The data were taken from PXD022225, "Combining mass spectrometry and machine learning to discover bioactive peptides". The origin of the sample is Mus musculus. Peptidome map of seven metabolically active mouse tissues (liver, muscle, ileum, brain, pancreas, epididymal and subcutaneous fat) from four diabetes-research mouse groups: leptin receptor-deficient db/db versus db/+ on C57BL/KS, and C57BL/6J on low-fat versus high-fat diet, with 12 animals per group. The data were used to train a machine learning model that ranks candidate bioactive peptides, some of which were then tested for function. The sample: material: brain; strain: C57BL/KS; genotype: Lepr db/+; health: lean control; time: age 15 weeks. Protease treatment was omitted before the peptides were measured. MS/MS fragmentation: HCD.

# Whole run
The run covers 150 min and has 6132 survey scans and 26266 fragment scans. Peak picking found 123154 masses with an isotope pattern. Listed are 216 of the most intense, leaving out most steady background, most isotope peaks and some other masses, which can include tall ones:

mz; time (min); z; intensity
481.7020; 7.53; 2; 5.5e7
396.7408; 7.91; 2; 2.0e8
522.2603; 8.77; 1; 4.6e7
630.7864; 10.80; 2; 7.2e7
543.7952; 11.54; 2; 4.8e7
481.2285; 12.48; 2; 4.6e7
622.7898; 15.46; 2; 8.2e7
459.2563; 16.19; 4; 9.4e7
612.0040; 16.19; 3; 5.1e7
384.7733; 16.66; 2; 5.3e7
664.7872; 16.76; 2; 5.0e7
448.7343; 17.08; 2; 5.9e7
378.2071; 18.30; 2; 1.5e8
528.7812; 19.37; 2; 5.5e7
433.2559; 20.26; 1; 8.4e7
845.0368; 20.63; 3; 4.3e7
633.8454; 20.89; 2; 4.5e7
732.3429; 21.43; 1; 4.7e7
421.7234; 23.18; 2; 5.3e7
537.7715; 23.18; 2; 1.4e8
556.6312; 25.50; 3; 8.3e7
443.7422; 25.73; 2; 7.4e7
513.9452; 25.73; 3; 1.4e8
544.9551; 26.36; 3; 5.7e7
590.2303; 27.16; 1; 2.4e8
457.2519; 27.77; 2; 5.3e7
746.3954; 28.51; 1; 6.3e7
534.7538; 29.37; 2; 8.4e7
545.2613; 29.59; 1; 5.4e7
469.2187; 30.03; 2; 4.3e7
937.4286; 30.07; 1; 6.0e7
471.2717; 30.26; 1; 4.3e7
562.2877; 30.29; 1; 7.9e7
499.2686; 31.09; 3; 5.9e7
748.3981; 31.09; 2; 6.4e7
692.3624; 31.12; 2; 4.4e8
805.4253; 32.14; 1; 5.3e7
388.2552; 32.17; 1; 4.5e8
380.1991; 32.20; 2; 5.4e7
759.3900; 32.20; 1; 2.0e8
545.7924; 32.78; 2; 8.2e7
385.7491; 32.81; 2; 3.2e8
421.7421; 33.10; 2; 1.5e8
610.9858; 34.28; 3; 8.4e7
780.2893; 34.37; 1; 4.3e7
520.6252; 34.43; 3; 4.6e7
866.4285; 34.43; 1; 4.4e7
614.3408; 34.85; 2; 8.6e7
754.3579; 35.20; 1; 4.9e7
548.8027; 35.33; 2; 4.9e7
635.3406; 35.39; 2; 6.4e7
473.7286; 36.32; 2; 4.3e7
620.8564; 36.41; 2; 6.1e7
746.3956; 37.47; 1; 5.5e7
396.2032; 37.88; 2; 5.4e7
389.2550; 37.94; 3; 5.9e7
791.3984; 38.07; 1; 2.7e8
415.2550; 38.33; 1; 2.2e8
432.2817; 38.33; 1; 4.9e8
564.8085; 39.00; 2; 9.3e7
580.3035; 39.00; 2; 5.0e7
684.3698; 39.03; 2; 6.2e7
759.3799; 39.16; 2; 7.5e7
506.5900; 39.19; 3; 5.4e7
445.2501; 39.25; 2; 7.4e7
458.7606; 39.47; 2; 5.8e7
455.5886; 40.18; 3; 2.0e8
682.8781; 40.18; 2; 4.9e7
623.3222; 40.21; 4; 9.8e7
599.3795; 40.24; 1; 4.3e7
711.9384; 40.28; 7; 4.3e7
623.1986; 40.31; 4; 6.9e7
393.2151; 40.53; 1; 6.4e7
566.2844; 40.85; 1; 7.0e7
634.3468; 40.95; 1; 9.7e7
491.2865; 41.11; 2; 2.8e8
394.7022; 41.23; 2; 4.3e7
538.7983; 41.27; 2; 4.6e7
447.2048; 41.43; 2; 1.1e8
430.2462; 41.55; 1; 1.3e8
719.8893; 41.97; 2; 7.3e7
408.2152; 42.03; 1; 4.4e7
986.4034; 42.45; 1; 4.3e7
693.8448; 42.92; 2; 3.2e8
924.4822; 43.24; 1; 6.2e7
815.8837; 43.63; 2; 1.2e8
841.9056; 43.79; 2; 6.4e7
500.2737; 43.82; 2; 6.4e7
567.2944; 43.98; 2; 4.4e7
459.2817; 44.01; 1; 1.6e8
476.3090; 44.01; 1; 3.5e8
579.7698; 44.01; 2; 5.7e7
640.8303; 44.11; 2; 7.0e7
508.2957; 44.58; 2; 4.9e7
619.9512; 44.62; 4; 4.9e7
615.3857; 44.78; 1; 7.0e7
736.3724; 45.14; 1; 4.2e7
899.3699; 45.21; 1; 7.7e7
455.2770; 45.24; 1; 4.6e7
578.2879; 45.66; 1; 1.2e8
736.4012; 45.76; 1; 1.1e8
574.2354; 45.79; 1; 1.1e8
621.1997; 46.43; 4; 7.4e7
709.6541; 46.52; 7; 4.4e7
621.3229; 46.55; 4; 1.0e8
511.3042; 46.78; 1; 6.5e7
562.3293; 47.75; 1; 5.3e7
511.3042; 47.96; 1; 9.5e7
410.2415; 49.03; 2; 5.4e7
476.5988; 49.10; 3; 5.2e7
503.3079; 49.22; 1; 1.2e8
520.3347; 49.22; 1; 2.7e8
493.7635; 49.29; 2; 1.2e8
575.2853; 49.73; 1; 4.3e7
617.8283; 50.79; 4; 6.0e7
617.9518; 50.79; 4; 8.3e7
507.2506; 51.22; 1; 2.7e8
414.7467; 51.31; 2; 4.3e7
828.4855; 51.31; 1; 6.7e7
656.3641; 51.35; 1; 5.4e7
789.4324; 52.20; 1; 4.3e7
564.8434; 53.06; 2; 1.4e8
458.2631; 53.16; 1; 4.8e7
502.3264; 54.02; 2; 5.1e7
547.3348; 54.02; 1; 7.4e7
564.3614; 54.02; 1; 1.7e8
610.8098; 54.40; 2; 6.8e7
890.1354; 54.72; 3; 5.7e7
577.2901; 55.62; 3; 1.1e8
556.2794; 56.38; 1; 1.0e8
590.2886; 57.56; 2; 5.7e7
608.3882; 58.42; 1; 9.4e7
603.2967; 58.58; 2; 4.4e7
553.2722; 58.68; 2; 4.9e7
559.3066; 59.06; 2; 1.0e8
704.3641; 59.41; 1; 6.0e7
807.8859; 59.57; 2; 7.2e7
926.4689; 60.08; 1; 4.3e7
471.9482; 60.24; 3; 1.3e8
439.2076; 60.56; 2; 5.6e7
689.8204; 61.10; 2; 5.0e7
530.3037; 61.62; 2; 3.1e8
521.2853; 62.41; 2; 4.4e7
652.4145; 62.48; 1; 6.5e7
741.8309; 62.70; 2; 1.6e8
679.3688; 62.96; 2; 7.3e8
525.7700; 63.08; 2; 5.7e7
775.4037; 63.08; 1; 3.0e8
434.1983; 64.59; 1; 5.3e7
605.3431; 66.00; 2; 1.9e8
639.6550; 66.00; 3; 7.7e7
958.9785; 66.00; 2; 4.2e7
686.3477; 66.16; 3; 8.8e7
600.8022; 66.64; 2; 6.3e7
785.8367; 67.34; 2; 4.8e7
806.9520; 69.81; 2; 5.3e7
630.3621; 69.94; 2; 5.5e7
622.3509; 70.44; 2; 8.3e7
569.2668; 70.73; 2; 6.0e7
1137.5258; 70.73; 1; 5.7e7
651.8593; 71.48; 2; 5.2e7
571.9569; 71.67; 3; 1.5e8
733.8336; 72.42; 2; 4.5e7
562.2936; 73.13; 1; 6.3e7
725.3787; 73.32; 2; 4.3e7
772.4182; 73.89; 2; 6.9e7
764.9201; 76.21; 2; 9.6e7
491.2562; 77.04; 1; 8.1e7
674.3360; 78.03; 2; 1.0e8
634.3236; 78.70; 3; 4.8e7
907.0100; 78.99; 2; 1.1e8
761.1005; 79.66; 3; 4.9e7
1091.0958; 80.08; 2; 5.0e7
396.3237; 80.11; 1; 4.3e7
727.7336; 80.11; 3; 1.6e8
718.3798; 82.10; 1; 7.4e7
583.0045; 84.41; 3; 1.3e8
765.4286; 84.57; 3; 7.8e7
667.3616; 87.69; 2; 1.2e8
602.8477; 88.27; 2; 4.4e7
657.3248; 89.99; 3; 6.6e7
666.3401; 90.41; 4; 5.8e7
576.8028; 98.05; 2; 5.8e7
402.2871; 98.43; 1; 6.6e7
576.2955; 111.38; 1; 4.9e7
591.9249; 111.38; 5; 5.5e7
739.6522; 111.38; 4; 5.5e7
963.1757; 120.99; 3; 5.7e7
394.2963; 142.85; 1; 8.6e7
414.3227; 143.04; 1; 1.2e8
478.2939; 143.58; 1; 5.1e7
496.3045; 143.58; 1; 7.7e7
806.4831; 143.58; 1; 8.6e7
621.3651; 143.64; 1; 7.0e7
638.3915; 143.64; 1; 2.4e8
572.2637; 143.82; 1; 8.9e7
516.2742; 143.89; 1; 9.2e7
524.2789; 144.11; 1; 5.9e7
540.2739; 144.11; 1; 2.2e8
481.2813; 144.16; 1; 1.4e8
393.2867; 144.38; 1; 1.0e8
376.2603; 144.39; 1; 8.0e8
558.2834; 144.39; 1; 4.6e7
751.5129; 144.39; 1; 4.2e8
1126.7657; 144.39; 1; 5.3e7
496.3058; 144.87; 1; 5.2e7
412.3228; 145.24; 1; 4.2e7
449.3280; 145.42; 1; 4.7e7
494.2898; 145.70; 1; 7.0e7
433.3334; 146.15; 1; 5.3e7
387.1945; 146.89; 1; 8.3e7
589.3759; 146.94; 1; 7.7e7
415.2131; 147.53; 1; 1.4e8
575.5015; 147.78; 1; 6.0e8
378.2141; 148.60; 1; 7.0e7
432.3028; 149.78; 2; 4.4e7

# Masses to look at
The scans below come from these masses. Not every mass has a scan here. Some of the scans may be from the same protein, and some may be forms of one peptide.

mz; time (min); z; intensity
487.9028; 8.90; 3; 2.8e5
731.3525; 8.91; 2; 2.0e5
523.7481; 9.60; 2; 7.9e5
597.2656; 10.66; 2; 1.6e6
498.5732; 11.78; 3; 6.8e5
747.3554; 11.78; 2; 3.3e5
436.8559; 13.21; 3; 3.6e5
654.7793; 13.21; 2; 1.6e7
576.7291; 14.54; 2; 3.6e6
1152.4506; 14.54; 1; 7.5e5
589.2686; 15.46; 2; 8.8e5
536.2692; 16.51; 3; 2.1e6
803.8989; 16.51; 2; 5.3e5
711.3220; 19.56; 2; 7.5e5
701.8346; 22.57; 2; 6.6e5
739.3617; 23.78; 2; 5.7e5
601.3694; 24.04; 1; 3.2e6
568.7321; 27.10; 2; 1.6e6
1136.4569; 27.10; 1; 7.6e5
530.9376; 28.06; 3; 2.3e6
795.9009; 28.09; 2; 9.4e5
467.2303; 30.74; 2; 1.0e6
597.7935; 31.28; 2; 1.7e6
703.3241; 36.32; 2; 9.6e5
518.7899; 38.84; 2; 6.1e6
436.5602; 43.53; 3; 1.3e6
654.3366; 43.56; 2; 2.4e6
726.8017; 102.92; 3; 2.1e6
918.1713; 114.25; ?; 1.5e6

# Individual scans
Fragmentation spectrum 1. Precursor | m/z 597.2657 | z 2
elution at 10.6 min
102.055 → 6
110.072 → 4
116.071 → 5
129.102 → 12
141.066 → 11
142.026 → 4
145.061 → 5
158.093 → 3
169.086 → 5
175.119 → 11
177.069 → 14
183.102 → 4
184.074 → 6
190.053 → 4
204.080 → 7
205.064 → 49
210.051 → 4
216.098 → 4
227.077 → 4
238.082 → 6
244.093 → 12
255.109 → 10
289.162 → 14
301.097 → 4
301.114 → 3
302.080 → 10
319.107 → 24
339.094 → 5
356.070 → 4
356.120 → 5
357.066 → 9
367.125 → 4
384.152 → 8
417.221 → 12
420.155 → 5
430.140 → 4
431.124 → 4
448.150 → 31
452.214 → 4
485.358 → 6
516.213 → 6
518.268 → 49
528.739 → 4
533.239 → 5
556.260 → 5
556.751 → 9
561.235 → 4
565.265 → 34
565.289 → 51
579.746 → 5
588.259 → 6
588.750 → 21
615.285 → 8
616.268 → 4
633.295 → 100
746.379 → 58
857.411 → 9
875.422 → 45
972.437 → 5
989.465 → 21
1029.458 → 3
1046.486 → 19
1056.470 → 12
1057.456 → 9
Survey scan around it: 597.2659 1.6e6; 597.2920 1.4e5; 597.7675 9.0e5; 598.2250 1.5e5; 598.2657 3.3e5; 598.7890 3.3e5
Peak annotations:
- y1 +R, 175.119
- y2 +N, 289.162
- y3 +Q, 417.221
- y4 +T, 518.268
- y5 +D, 633.295
- y6 +I, 746.379
- y7 +E, 875.422
- y8 +N, 989.465
- y9 +G, 1046.486
- b2 +M(ox)G, 205.064
- b3 +N, 319.107
- b4 +E, 448.150
- b5 +I, 561.235
- y1-NH3, 158.093
- y5-H2O, 615.285
- y5-NH3, 616.268
- y7-H2O, 857.411
- y8-NH3, 972.437
- y9-NH3, 1029.458
- b2-CH4SO, 141.066
- b3-CH4SO, 255.109
- b3-H2O, 301.097
- b3-NH3, 302.080
- b4-CH4SO, 384.152
- b4-H2O, 430.140
- b4-NH3, 431.124
- a2, 177.069
- a4, 420.155
- a5, 533.239
- precursor-CH4SO 2+, 565.265
- precursor-H2O 2+, 588.259
- precursor-NH3 2+, 588.750
- int NE-CO, 216.098
- int NE, 244.093
- int GNE, 301.114
- immonium E, 102.055
Proposed peptide: M(ox)GNEIDTQNR, secure, 99%
From: Synaptosomal-associated protein 25 (Snap25, P60879)

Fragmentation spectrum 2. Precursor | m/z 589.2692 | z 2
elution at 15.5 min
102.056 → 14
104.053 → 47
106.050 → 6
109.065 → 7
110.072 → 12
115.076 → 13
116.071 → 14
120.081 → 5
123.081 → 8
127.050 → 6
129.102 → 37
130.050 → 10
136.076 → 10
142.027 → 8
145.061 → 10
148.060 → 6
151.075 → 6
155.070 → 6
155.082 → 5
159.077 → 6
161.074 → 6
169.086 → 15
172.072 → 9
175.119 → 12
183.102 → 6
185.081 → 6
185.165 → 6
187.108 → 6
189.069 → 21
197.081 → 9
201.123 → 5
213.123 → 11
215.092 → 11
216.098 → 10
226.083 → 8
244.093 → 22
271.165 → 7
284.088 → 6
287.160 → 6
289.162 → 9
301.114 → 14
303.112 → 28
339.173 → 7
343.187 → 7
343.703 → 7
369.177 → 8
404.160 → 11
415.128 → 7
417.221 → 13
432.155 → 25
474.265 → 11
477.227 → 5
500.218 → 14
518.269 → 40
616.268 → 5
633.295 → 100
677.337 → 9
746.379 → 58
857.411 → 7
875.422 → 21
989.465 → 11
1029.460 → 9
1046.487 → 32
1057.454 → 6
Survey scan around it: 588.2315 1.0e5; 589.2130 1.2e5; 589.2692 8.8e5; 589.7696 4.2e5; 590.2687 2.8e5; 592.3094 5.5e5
Against scan 1, the neutral mass is about 15.99 Da lighter. Recurring here: that scan's y2, y3, y4, y5, y6, y7, y8 and y9. Shifted by that mass: scan 1's b2 to 189.069, b3 to 303.112, b4 to 432.155.
Peak annotations:
- y1 +R, 175.119
- y2 +N, 289.162
- y3 +Q, 417.221
- y4 +T, 518.269
- y5 +D, 633.295
- y6 +I, 746.379
- y7 +E, 875.422
- y8 +N, 989.465
- y9 +G, 1046.487
- b2 +MG, 189.069
- b3 +N, 303.112
- b4 +E, 432.155
- y5-NH3, 616.268
- y7-H2O, 857.411
- y9-NH3, 1029.460
- b4-NH3, 415.128
- a2, 161.074
- a4, 404.160
- int GN, 172.072
- int NE-CO, 216.098
- int NE-H2O, 226.083
- int NE, 244.093
- int GNE, 301.114
- immonium E, 102.056
- immonium M, 104.053
Proposed peptide: MGNEIDTQNR, secure, 99%
From: Synaptosomal-associated protein 25 (Snap25, P60879)

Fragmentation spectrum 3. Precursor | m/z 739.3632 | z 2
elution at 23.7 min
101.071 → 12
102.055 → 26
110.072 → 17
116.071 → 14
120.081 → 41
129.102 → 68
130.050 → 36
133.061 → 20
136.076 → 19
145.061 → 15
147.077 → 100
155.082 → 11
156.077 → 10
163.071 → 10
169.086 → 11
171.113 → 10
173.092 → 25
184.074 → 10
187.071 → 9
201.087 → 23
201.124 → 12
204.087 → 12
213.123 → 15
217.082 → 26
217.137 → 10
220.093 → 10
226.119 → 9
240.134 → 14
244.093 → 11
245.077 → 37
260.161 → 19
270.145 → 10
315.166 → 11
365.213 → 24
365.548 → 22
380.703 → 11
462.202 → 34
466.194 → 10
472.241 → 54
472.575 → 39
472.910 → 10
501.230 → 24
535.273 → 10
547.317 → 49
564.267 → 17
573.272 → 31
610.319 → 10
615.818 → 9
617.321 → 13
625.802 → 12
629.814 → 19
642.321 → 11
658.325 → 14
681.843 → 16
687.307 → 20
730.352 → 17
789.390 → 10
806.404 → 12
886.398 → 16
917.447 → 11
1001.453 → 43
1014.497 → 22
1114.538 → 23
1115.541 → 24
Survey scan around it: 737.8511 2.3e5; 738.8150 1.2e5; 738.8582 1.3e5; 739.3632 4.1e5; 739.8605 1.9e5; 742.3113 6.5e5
Peak annotations:
- y2 +SG, 163.071
- y3 +G, 220.093
- y12 2+, 617.321
- y13 2+ +E, 681.843
- b2 +DE, 245.077
- b8, 886.398
- b9 +K, 1014.497
- b10 2+ +M, 573.272
- b11 2+ +L, 629.814
- b12 2+ +G, 658.325
- y2-H2O, 145.061
- y4-H2O, 315.166
- b10-H2O 2+, 564.267
- a2, 217.082
- precursor-H2O 2+, 730.352
- immonium Q, 101.071
- immonium E, 102.055
Proposed peptide: DEANQRATKMLGSG, secure, 99%
From: Synaptosomal-associated protein 25 (Snap25, P60879)

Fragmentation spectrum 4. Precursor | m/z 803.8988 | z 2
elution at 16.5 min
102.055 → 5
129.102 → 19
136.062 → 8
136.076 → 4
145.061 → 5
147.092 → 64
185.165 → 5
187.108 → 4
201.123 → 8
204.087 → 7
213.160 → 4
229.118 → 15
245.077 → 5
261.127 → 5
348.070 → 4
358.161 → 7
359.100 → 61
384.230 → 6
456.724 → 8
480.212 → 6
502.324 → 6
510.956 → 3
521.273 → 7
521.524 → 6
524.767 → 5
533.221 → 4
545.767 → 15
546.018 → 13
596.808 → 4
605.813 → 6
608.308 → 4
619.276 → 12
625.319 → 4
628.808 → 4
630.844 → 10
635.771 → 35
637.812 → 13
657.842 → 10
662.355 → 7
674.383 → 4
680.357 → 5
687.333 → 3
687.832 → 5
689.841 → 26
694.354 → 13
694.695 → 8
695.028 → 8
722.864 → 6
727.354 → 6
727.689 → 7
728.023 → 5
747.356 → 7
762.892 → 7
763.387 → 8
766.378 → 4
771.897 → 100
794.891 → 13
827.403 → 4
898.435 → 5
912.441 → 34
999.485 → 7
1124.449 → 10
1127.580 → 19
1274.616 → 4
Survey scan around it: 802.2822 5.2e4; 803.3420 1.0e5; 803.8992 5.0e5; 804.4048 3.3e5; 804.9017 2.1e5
Relative to scan 3, this peptide measures about 129.07 Da heavier. Moved by the same mass, divided by the ion's charge: scan 3's b10 2+ to 637.812 (b11 2+ here), b11 2+ to 694.354 (b12 2+ here), b12 2+ to 722.864 (b13 2+ here).
Peak annotations:
- y5, 480.212
- y6 +K, 608.308
- y12 2+, 625.319
- y13 2+ +E, 689.841
- y14 2+ +D, 747.356
- b2 +ID, 229.118
- b3 +E, 358.161
- b7, 827.403
- b8 +A, 898.435
- b9 +T, 999.485
- b10 +K, 1127.580
- b11 +M(ox), 1274.616
- b11 2+, 637.812
- b12 2+ +L, 694.354
- b13 2+ +G, 722.864
- b14 2+ +S, 766.378
- y2-H2O, 145.061
- y13-CH4SO 2+, 657.842
- b11-H2O 2+, 628.808
- a2, 201.123
- precursor-CH4SO 2+, 771.897
- precursor-H2O 2+, 794.891
- immonium E, 102.055
Proposed peptide: IDEANQRATKM(ox)LGSG, secure, 99%
From: Synaptosomal-associated protein 25 (Snap25, P60879)

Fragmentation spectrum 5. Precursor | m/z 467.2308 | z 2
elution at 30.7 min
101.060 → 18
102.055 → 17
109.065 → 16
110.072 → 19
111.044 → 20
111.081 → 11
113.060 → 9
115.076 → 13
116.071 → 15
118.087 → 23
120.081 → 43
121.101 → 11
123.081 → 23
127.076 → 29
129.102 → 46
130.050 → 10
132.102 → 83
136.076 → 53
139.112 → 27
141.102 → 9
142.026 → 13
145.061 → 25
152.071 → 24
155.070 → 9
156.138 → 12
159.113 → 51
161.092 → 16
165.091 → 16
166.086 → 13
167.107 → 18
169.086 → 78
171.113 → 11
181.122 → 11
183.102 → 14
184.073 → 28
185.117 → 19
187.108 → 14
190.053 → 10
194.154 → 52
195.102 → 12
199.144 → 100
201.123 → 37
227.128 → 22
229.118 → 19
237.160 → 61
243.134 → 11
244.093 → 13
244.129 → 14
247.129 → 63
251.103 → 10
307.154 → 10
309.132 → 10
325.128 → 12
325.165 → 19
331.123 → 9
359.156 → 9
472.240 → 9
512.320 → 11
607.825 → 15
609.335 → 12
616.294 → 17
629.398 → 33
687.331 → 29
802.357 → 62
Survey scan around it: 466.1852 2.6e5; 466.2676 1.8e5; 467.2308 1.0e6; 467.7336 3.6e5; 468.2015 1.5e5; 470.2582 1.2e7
Peak annotations:
- y1 +I, 132.102
- y2 +D, 247.129
- b2 +KD, 244.129
- b3 +D, 359.156
- b4 +L, 472.240
- b6 +SG, 616.294
- b7 +A, 687.331
- b8 +D, 802.357
- y2-H2O, 229.118
Proposed peptide: KDDLSGADI, secure, 99%
From: 26S proteasome regulatory subunit 4 (Psmc1, P62192)

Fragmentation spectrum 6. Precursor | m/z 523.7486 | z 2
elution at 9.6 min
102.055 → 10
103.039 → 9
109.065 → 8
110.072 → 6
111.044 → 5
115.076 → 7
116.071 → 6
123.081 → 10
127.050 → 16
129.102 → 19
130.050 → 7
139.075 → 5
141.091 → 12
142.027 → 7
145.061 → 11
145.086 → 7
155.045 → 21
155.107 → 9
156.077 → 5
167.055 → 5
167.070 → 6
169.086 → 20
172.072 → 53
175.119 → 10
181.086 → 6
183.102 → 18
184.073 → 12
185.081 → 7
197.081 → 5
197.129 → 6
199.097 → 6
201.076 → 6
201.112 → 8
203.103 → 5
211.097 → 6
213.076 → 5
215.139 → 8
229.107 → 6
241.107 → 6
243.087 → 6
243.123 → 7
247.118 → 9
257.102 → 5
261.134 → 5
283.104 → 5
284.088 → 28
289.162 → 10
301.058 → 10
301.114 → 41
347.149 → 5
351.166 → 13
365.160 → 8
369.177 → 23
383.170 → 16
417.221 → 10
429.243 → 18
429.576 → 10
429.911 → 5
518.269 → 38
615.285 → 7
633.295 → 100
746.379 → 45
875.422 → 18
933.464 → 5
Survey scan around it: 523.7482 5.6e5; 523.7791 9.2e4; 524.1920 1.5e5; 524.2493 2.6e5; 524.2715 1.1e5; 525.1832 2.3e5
Compared with scan 2, this peptide measures about 131.04 Da lighter. The peaks in common include scan 2's y1, y2, y3, y4, y5, y6 and y7. Moved by the same mass: scan 2's b3 to 172.072 (b2 here), b4 to 301.114 (b3 here).
Peak annotations:
- y1 +R, 175.119
- y2 +N, 289.162
- y3 +Q, 417.221
- y4 +T, 518.269
- y5 +D, 633.295
- y6 +I, 746.379
- y7 +E, 875.422
- b2 +GN, 172.072
- b3 +E, 301.114
- y5-H2O, 615.285
- b2-NH3, 155.045
- b3-H2O, 283.104
- b3-NH3, 284.088
- immonium E, 102.055
Proposed peptide: GNEIDTQNR, secure, 99%
From: Synaptosomal-associated protein 25 (Snap25, P60879)

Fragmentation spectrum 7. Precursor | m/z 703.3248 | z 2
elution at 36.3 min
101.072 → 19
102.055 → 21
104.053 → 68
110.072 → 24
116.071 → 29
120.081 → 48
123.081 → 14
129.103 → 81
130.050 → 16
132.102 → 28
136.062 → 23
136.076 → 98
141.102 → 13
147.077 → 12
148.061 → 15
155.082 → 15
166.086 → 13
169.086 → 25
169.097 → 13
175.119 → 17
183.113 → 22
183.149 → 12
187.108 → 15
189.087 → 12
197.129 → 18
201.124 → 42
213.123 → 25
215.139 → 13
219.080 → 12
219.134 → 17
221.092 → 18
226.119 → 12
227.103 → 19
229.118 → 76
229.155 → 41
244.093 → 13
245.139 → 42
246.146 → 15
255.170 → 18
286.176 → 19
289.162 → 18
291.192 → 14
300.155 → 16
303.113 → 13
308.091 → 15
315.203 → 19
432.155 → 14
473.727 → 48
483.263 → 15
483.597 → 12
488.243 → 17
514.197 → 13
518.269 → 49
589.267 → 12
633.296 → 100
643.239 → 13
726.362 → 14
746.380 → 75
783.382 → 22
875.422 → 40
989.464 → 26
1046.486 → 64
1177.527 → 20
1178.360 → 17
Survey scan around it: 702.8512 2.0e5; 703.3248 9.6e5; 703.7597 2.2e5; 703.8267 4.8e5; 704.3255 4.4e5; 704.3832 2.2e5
Relative to scan 2, the neutral mass is about 228.11 Da heavier. Shared peaks include that scan's y1, y2, y4, y5, y6, y7, y8 and y9.
Peak annotations:
- y1 +R, 175.119
- y2 +N, 289.162
- y4 +TQ, 518.269
- y5 +D, 633.296
- y6 +I, 746.380
- y7 +E, 875.422
- y8 +N, 989.464
- y9 +G, 1046.486
- y10 +M, 1177.527
- y10 2+, 589.267
- b2 +LD, 229.118
- b5-NH3, 514.197
- b6-NH3, 643.239
- a2, 201.124
- int MGN, 303.113
- int MGNE, 432.155
- immonium Q, 101.072
- immonium E, 102.055
- immonium M, 104.053
Proposed peptide: LDMGNEIDTQNR, secure, 99%
From: Synaptosomal-associated protein 25 (Snap25, P60879)

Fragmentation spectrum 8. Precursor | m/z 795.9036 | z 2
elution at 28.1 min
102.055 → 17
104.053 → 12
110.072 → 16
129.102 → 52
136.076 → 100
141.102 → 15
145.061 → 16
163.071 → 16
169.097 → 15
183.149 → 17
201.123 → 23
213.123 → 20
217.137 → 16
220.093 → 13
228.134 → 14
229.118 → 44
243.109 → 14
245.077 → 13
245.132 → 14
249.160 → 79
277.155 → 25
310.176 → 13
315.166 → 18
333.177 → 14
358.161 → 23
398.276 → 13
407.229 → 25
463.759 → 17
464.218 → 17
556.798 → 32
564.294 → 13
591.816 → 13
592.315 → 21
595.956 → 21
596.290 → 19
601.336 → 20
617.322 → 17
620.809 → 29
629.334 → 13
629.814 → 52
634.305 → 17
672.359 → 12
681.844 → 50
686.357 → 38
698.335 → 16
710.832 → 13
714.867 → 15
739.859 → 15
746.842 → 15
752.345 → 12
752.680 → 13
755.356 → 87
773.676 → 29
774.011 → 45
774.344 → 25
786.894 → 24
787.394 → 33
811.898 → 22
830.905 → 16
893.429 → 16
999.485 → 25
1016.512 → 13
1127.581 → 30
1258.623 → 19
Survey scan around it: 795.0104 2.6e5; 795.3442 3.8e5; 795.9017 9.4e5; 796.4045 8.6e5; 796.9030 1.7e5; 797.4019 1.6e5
Against scan 4, this peptide measures about 15.99 Da lighter. Recurring here: scan 4's b2, b3, b9 and b10. Moved by the same mass, divided by the ion's charge: that scan's b11 to 1258.623, b11 2+ to 629.814, b12 2+ to 686.357, b13 2+ to 714.867, y5 to 464.218.
Peak annotations:
- y2 +SG, 163.071
- y3 +G, 220.093
- y4 +L, 333.177
- y5 +M, 464.218
- y6 +K, 592.315
- y12 2+, 617.322
- y13 2+ +E, 681.844
- b2 +ID, 229.118
- b3 +E, 358.161
- b9, 999.485
- b10 +K, 1127.581
- b10 2+, 564.294
- b11 +M, 1258.623
- b11 2+, 629.814
- b12 2+ +L, 686.357
- b13 2+ +G, 714.867
- y2-H2O, 145.061
- y4-H2O, 315.166
- b11-H2O 2+, 620.809
- a2, 201.123
- precursor-H2O 2+, 786.894
- immonium E, 102.055
- immonium M, 104.053
- precursor-H2O 2+ isotope, 787.394
Proposed peptide: IDEANQRATKMLGSG, secure, 99%
From: Synaptosomal-associated protein 25 (Snap25, P60879)

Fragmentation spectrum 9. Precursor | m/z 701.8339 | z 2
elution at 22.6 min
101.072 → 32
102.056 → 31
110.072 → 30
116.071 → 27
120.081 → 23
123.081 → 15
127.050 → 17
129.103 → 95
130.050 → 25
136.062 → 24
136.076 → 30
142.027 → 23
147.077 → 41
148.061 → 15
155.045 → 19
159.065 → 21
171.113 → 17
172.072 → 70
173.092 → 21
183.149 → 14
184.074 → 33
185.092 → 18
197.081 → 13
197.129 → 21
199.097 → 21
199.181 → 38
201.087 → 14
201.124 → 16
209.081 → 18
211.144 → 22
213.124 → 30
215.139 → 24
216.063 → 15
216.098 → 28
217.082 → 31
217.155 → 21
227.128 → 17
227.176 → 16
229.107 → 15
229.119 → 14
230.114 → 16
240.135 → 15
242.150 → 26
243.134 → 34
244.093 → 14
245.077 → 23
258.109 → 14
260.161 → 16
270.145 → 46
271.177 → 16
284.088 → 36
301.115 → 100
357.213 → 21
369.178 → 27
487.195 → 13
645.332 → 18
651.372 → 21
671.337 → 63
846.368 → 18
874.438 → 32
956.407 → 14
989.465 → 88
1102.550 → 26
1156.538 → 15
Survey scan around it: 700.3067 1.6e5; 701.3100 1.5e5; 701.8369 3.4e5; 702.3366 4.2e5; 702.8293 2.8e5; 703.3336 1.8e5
Against scan 6, the neutral mass is about 356.17 Da heavier. The peaks in common include scan 6's b2 and b3. Moved by the same mass: that scan's y2 to 645.332 (y5 here), y4 to 874.438 (y7 here), y5 to 989.465 (y8 here), y6 to 1102.550 (y9 here).
Peak annotations:
- y5, 645.332
- y7 +TQ, 874.438
- y8 +D, 989.465
- y9 +I, 1102.550
- b2 +GN, 172.072
- b3 +E, 301.115
- b10, 1156.538
- y2-H2O, 229.119
- b2-NH3, 155.045
- b3-NH3, 284.088
- immonium Q, 101.072
- immonium E, 102.056
Proposed peptide: GNEIDTQNRQID, secure, 99%
From: Synaptosomal-associated protein 25 (Snap25, P60879)

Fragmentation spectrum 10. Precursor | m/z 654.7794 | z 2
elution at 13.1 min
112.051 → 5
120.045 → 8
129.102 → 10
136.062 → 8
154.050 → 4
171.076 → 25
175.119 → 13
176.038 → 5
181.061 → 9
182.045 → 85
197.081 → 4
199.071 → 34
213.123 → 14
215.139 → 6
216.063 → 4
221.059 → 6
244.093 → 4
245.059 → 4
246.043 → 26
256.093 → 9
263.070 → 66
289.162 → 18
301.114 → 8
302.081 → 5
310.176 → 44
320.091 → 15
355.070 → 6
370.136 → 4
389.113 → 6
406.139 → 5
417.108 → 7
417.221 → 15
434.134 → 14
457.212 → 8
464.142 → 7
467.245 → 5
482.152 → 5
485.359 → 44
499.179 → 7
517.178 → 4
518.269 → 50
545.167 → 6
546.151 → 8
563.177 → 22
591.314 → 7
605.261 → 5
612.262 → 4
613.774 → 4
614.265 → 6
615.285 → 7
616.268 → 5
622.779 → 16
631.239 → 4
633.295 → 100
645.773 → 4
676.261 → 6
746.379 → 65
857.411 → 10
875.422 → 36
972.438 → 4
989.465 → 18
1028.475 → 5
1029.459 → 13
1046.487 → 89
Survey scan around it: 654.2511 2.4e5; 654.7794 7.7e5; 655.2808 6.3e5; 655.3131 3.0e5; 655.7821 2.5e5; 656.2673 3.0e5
Relative to scan 1, this peptide measures about 115.03 Da heavier. Recurring here: that scan's y2, y3, y4, y5, y6, y7, y8 and y9. Moved by the same mass: that scan's b2 to 320.091 (b3 here), b3 to 434.134 (b4 here), b4 to 563.177 (b5 here), b5 to 676.261 (b6 here).
Peak annotations:
- y1 +R, 175.119
- y2 +N, 289.162
- y3 +Q, 417.221
- y4 +T, 518.269
- y5 +D, 633.295
- y6 +I, 746.379
- y7 +E, 875.422
- y8 +N, 989.465
- y9 +G, 1046.487
- b2 +DM(ox), 263.070
- b3 +G, 320.091
- b4 +N, 434.134
- b5 +E, 563.177
- b6 +I, 676.261
- y5-H2O, 615.285
- y5-NH3, 616.268
- y7-H2O, 857.411
- y8-NH3, 972.438
- y9-H2O, 1028.475
- y9-NH3, 1029.459
- b2-CH4SO, 199.071
- b2-H2O, 245.059
- b3-CH4SO, 256.093
- b3-H2O, 302.081
- b4-CH4SO, 370.136
- b4-NH3, 417.108
- b5-CH4SO, 499.179
- b5-H2O, 545.167
- b5-NH3, 546.151
- b6-CH4SO, 612.262
- a4, 406.139
- precursor-CH4SO 2+, 622.779
- precursor-H2O 2+, 645.773
- int NE, 244.093
- int GNE, 301.114
Proposed peptide: DM(ox)GNEIDTQNR, secure, 99%
From: Synaptosomal-associated protein 25 (Snap25, P60879)

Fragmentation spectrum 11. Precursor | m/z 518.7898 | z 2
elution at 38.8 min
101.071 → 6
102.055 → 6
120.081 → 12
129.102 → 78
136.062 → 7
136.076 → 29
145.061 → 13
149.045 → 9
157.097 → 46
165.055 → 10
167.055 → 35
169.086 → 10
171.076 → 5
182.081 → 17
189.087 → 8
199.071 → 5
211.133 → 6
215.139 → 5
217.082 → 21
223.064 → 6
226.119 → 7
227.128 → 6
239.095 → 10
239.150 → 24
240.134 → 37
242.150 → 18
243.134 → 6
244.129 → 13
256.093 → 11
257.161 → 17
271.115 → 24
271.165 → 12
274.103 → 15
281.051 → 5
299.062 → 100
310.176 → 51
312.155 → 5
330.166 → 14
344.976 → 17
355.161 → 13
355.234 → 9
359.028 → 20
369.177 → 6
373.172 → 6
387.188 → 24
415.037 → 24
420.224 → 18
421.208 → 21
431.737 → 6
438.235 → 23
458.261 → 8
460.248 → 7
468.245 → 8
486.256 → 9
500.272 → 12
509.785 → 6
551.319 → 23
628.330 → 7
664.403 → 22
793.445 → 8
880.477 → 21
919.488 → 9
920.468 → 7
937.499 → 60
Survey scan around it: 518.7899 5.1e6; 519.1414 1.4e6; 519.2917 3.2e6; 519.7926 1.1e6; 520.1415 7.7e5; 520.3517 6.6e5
Peak annotations:
- y1 +Y, 182.081
- y2 +K, 310.176
- y3 +Q, 438.235
- y4 +I, 551.319
- y5 +L, 664.403
- y6 +E, 793.445
- y7 +S, 880.477
- y8 +G, 937.499
- b2 +VG, 157.097
- b3 +S, 244.129
- b4 +E, 373.172
- b5 +L, 486.256
- y3-H2O, 420.224
- y3-NH3, 421.208
- y7-H2O 2+, 431.737
- y8-H2O, 919.488
- y8-NH3, 920.468
- y8-H2O 2+, 460.248
- b3-H2O, 226.119
- b4-H2O, 355.161
- b5-H2O, 468.245
- a2, 129.102
- a5, 458.261
- precursor-H2O 2+, 509.785
- int GS, 145.061
- int SE-CO, 189.087
- int SE-H2O, 199.071
- int EL-CO, 215.139
- int SE, 217.082
- int IQ, 242.150
- int EL, 243.134
- int GSE-H2O, 256.093
- int QK, 257.161
- int GSE, 274.103
- int SEL-H2O, 312.155
- int SEL, 330.166
- int LIQ, 355.234
- int GSEL, 387.188
- immonium Q, 101.071
- immonium E, 102.055
- immonium Y, 136.076
Proposed peptide: VGSELIQKY, secure, 99%
From: 26S proteasome regulatory subunit 4 (Psmc1, P62192)

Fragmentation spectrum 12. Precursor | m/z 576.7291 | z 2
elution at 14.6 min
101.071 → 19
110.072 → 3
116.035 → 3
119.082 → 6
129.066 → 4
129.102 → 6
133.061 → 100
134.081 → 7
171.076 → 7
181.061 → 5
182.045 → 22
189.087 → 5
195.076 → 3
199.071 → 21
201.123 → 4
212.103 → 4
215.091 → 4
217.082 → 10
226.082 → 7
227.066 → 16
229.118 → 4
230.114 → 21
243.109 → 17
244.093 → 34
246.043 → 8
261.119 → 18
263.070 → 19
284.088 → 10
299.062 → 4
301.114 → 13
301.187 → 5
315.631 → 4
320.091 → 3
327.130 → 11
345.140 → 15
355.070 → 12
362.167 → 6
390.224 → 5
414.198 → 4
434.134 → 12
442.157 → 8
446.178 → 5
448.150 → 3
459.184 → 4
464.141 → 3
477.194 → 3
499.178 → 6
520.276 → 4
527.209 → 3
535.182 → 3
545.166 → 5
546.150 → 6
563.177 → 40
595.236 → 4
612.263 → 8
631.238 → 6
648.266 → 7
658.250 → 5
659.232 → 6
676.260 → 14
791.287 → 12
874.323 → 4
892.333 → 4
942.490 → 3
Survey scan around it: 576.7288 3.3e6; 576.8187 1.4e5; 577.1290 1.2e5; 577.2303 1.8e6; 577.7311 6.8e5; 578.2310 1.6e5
Relative to scan 10, the neutral mass is about 156.10 Da lighter. The peaks in common include that scan's b2, b3, b4, b5 and b6. Moved by the same mass: that scan's y2 to 133.061 (y1 here), y3 to 261.119 (y2 here), y4 to 362.167 (y3 here), y5 to 477.194 (y4 here).
Peak annotations:
- y1 +N, 133.061
- y2 +Q, 261.119
- y3 +T, 362.167
- y4 +D, 477.194
- b2 +DM(ox), 263.070
- b3 +G, 320.091
- b4 +N, 434.134
- b5 +E, 563.177
- b6 +I, 676.260
- b7 +D, 791.287
- b8 +T, 892.333
- y1-NH3, 116.035
- y2-H2O, 243.109
- y2-NH3, 244.093
- y3-NH3, 345.140
- y4-H2O, 459.184
- b2-CH4SO, 199.071
- b5-CH4SO, 499.178
- b5-H2O, 545.166
- b5-NH3, 546.150
- b6-CH4SO, 612.263
- b6-H2O, 658.250
- b6-NH3, 659.232
- b8-H2O, 874.323
- a5, 535.182
- a6, 648.266
- int DT-CO, 189.087
- int ID-CO, 201.123
- int TQ-H2O, 212.103
- int DT, 217.082
- int ID, 229.118
- int TQ, 230.114
- int GNE, 301.114
- int GNEI, 414.198
- int M(ox)GNE, 448.150
- immonium Q, 101.071
Proposed peptide: DM(ox)GNEIDTQN, secure, 99%
From: Synaptosomal-associated protein 25 (Snap25, P60879)

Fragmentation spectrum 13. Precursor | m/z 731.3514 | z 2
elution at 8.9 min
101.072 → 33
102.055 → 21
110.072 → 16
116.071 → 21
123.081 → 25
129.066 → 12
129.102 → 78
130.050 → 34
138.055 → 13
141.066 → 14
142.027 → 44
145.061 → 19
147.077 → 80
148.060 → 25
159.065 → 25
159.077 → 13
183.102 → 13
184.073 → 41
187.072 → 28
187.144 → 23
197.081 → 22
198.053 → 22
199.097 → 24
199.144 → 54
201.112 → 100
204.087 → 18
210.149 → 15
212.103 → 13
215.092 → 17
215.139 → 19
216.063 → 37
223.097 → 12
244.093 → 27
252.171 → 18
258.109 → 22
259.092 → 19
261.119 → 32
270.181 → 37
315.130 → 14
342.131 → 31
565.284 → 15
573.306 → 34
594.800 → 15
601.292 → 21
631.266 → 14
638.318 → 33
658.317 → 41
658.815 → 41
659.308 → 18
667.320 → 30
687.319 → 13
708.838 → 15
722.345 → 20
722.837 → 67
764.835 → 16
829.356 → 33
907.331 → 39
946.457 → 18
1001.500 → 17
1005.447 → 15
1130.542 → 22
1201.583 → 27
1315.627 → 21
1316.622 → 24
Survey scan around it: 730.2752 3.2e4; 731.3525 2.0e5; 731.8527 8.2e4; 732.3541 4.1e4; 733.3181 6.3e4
Peak annotations:
- y1 +Q, 147.077
- y2 +N, 261.119
- y8, 946.457
- y10 2+ +NK, 594.800
- y11 2+ +S, 638.318
- b2 +AD, 187.072
- b9, 1001.500
- b10 +E, 1130.542
- b11 +A, 1201.583
- b11 2+, 601.292
- b12 +N, 1315.627
- b12 2+, 658.317
- y1-H2O, 129.066
- y1-NH3, 130.050
- y2-NH3, 244.093
- y3-NH3, 315.130
- y12-NH3 2+, 687.319
- a2, 159.077
- precursor-H2O 2+, 722.345
- precursor-NH3 2+, 722.837
- immonium Q, 101.072
- immonium E, 102.055
- b12 2+ isotope, 658.815
- b12 isotope, 1316.622
Proposed peptide: ADSNKTRIDEANQ, secure, 99%
From: Synaptosomal-associated protein 25 (Snap25, P60879)

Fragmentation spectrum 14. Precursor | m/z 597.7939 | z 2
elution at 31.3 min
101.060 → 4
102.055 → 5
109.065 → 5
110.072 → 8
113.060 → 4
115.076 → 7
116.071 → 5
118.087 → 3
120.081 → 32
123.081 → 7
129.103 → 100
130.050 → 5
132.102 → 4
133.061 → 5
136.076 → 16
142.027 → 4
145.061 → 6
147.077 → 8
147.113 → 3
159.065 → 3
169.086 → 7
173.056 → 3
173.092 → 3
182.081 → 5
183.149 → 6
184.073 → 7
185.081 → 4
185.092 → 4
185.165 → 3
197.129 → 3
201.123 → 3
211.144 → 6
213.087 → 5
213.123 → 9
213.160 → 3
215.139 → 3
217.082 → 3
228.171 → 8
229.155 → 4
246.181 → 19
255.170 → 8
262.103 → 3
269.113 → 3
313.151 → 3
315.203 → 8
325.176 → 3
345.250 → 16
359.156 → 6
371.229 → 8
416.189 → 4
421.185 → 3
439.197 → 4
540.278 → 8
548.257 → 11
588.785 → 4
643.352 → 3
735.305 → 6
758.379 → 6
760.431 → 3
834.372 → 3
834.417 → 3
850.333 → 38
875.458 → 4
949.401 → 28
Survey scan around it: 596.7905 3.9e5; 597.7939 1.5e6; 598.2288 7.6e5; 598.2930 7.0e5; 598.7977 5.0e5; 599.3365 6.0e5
Peak annotations:
- y1 +V, 118.087
- y2 +K, 246.181
- y3 +V, 345.250
- y7, 760.431
- y8 +D, 875.458
- y10 2+ +GF, 540.278
- b2 +DG, 173.056
- b7, 735.305
- b8 +D, 850.333
- b9 +V, 949.401
- y2-H2O, 228.171
- y2-NH3, 229.155
- a2, 145.061
- precursor-H2O 2+, 588.785
- int DSRG, 416.189
- immonium F, 120.081
Proposed peptide: DGFDSRGDVKV, secure, 98%
From: 26S proteasome regulatory subunit 4 (Psmc1, P62192)

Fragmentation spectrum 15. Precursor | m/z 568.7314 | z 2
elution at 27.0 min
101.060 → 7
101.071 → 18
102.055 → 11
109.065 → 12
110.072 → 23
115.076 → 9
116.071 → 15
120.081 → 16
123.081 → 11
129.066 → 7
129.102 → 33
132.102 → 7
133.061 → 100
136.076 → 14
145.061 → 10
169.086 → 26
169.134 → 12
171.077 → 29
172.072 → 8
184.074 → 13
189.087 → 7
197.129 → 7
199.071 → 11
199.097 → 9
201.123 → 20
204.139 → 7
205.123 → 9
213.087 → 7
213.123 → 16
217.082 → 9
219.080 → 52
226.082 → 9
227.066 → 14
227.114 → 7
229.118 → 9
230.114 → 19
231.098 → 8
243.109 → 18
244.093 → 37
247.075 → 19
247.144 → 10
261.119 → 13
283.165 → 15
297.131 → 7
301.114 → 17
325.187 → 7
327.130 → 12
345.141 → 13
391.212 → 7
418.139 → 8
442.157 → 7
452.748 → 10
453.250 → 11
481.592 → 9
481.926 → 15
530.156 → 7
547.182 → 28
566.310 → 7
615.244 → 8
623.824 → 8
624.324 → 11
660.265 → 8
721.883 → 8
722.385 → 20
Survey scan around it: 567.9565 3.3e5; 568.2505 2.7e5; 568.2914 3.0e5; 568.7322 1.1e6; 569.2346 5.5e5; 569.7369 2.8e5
Relative to scan 12, this peptide measures about 16.00 Da lighter. Shared peaks include scan 12's y1 and y2. Shifted by that mass: scan 12's b2 to 247.075, b4 to 418.139, b5 to 547.182, b6 to 660.265.
Peak annotations:
- y1 +N, 133.061
- y2 +Q, 261.119
- b2 +DM, 247.075
- b4 +GN, 418.139
- b5 +E, 547.182
- b6 +I, 660.265
- y2-H2O, 243.109
- y2-NH3, 244.093
- y3-NH3, 345.141
- b5-NH3, 530.156
- a2, 219.080
- int GNE, 301.114
- immonium Q, 101.071
- immonium E, 102.055
Proposed peptide: DMGNEIDTQN, secure, 99%
From: Synaptosomal-associated protein 25 (Snap25, P60879)

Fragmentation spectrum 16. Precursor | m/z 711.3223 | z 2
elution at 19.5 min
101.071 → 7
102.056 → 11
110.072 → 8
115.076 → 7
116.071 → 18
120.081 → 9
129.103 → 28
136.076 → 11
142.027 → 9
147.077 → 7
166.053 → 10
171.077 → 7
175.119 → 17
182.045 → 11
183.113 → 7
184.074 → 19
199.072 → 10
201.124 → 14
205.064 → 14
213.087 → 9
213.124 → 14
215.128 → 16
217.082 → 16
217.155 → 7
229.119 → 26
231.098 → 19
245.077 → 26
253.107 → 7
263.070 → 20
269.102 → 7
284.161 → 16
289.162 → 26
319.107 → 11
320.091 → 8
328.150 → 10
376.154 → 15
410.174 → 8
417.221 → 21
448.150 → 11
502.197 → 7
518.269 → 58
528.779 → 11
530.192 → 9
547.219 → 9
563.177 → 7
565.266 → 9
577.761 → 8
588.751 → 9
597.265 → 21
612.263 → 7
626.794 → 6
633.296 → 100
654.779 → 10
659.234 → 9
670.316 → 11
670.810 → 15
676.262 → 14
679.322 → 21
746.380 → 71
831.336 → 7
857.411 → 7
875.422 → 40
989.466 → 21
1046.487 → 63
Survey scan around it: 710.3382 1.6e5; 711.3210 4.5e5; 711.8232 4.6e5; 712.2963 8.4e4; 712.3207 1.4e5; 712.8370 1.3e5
Relative to scan 7, the neutral mass is about 16.00 Da heavier. The peaks in common include that scan's y1, y2, y4, y5, y6, y7, y8 and y9. Shifted by that mass, divided by the ion's charge: that scan's y10 2+ to 597.265.
Peak annotations:
- y1 +R, 175.119
- y2 +N, 289.162
- y3 +Q, 417.221
- y4 +T, 518.269
- y5 +D, 633.296
- y6 +I, 746.380
- y7 +E, 875.422
- y8 +N, 989.466
- y9 +G, 1046.487
- y10 2+ +M(ox), 597.265
- y11 2+ +D, 654.779
- b2 +LD, 229.119
- b3 +M(ox), 376.154
- b5 +GN, 547.219
- b6 +E, 676.262
- y7-H2O, 857.411
- y10-CH4SO 2+, 565.266
- y10-NH3 2+, 588.751
- b5-NH3, 530.192
- b6-CH4SO, 612.263
- b6-NH3, 659.234
- a2, 201.124
- precursor-CH4SO 2+, 679.322
- int DT-H2O, 199.072
- int M(ox)G, 205.064
- int DT, 217.082
- int DM(ox), 263.070
- int M(ox)GN, 319.107
- int DM(ox)G, 320.091
- int M(ox)GNE, 448.150
- immonium Q, 101.071
- immonium E, 102.056
Proposed peptide: LDM(ox)GNEIDTQNR, secure, 99%
From: Synaptosomal-associated protein 25 (Snap25, P60879)

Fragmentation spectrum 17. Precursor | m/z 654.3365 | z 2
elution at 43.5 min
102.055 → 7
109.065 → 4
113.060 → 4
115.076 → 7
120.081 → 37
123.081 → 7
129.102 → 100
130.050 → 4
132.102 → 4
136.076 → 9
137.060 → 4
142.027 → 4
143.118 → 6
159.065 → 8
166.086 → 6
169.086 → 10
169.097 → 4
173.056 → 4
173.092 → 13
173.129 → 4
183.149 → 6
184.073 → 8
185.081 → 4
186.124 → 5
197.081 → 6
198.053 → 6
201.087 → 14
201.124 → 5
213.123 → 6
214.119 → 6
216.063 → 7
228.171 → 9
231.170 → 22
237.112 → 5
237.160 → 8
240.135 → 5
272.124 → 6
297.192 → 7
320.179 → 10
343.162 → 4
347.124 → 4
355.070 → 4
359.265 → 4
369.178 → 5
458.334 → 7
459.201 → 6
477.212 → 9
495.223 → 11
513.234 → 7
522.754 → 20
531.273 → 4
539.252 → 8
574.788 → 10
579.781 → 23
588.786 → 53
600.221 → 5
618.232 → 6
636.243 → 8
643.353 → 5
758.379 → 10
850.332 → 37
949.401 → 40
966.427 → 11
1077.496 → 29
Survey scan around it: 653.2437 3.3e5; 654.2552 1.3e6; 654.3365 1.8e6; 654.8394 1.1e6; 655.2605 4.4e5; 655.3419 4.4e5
Compared with scan 14, the neutral mass is about 113.09 Da heavier. The peaks in common include scan 14's b2, b8 and b9. Shifted by that mass: scan 14's y1 to 231.170 (y2 here), y2 to 359.265 (y3 here), y3 to 458.334 (y4 here).
Peak annotations:
- y1 +I, 132.102
- y2 +V, 231.170
- y3 +K, 359.265
- y4 +V, 458.334
- b2 +DG, 173.056
- b8, 850.332
- b9 +V, 949.401
- b10 +K, 1077.496
- b10 2+, 539.252
- b11 2+ +V, 588.786
- b11-H2O 2+, 579.781
- int GDV, 272.124
- immonium F, 120.081
Proposed peptide: DGFDSRGDVKVI, probable, 90%
From: 26S proteasome regulatory subunit 4 (Psmc1, P62192)

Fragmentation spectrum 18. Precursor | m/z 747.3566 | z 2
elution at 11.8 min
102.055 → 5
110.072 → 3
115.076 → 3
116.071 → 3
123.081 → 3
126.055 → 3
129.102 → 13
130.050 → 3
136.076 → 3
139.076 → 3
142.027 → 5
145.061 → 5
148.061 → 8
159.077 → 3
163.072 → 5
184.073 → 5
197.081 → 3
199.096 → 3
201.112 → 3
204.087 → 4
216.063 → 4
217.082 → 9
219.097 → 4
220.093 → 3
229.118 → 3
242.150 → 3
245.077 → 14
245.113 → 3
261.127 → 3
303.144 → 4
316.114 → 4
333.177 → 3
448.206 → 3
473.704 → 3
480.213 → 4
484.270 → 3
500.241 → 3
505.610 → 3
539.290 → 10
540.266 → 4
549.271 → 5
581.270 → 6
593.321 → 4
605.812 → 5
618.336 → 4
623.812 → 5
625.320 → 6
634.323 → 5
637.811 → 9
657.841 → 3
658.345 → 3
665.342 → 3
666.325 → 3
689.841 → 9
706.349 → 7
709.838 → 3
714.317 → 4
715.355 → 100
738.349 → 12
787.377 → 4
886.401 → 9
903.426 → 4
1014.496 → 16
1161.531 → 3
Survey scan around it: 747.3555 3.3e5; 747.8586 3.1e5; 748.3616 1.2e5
Against scan 3, this peptide measures about 15.99 Da heavier. The peaks in common include that scan's b2, b8, b9, y2 and y3. Moved by the same mass, divided by the ion's charge: scan 3's b10 2+ to 581.270, b11 2+ to 637.811, b12 2+ to 666.325, y12 2+ to 625.320, y13 2+ to 689.841.
Peak annotations:
- y2 +SG, 163.072
- y3 +G, 220.093
- y4 +L, 333.177
- y5 +M(ox), 480.213
- y12 2+, 625.320
- y13 2+ +E, 689.841
- b2 +DE, 245.077
- b3 +A, 316.114
- b6 +NQR, 714.317
- b8 +AT, 886.401
- b9 +K, 1014.496
- b10 +M(ox), 1161.531
- b10 2+, 581.270
- b11 2+ +L, 637.811
- b12 2+ +G, 666.325
- b13 2+ +S, 709.838
- y2-H2O, 145.061
- y12-CH4SO 2+, 593.321
- y13-CH4SO 2+, 657.841
- a2, 217.082
- precursor-CH4SO 2+, 715.355
- precursor-H2O 2+, 738.349
- immonium E, 102.055
- y13-CH4SO 2+ isotope, 658.345
Proposed peptide: DEANQRATKM(ox)LGSG, secure, 99%
From: Synaptosomal-associated protein 25 (Snap25, P60879)

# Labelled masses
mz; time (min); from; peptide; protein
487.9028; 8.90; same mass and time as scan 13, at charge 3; ADSNKTRIDEANQ; Snap25
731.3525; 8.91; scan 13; ADSNKTRIDEANQ; Snap25
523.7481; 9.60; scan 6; GNEIDTQNR; Snap25
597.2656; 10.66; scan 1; M(ox)GNEIDTQNR; Snap25
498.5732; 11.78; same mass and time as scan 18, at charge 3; DEANQRATKM(ox)LGSG; Snap25
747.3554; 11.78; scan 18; DEANQRATKM(ox)LGSG; Snap25
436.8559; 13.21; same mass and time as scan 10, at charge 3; DM(ox)GNEIDTQNR; Snap25
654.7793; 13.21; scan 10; DM(ox)GNEIDTQNR; Snap25
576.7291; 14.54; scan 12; DM(ox)GNEIDTQN; Snap25
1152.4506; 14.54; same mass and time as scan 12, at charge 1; DM(ox)GNEIDTQN; Snap25
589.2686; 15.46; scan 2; MGNEIDTQNR; Snap25
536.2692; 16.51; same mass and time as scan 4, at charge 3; IDEANQRATKM(ox)LGSG; Snap25
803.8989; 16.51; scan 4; IDEANQRATKM(ox)LGSG; Snap25
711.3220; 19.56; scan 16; LDM(ox)GNEIDTQNR; Snap25
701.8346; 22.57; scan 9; GNEIDTQNRQID; Snap25
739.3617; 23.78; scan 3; DEANQRATKMLGSG; Snap25
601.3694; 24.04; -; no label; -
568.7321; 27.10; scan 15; DMGNEIDTQN; Snap25
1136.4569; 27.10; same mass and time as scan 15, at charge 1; DMGNEIDTQN; Snap25
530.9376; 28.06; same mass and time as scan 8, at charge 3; IDEANQRATKMLGSG; Snap25
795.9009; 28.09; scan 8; IDEANQRATKMLGSG; Snap25
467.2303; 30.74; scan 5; KDDLSGADI; Psmc1
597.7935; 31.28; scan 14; DGFDSRGDVKV; Psmc1
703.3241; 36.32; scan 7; LDMGNEIDTQNR; Snap25
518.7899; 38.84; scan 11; VGSELIQKY; Psmc1
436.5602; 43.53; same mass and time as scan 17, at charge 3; DGFDSRGDVKVI; Psmc1
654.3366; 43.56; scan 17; DGFDSRGDVKVI; Psmc1
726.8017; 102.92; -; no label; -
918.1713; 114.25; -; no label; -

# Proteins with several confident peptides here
- Scans 1, 2, 3, 4, 6, 7, 8, 9, 10, 12, 13, 15, 16 and 18: 9 peptides of Synaptosomal-associated protein 25 (Snap25, P60879). These scans cover residues 165-179 and 185-206 of its 206 residues.
- Scans 5, 11, 14 and 17: 4 peptides of 26S proteasome regulatory subunit 4 (Psmc1, P62192). These scans cover residues 251-259, 317-328 and 387-395 of its 440 residues.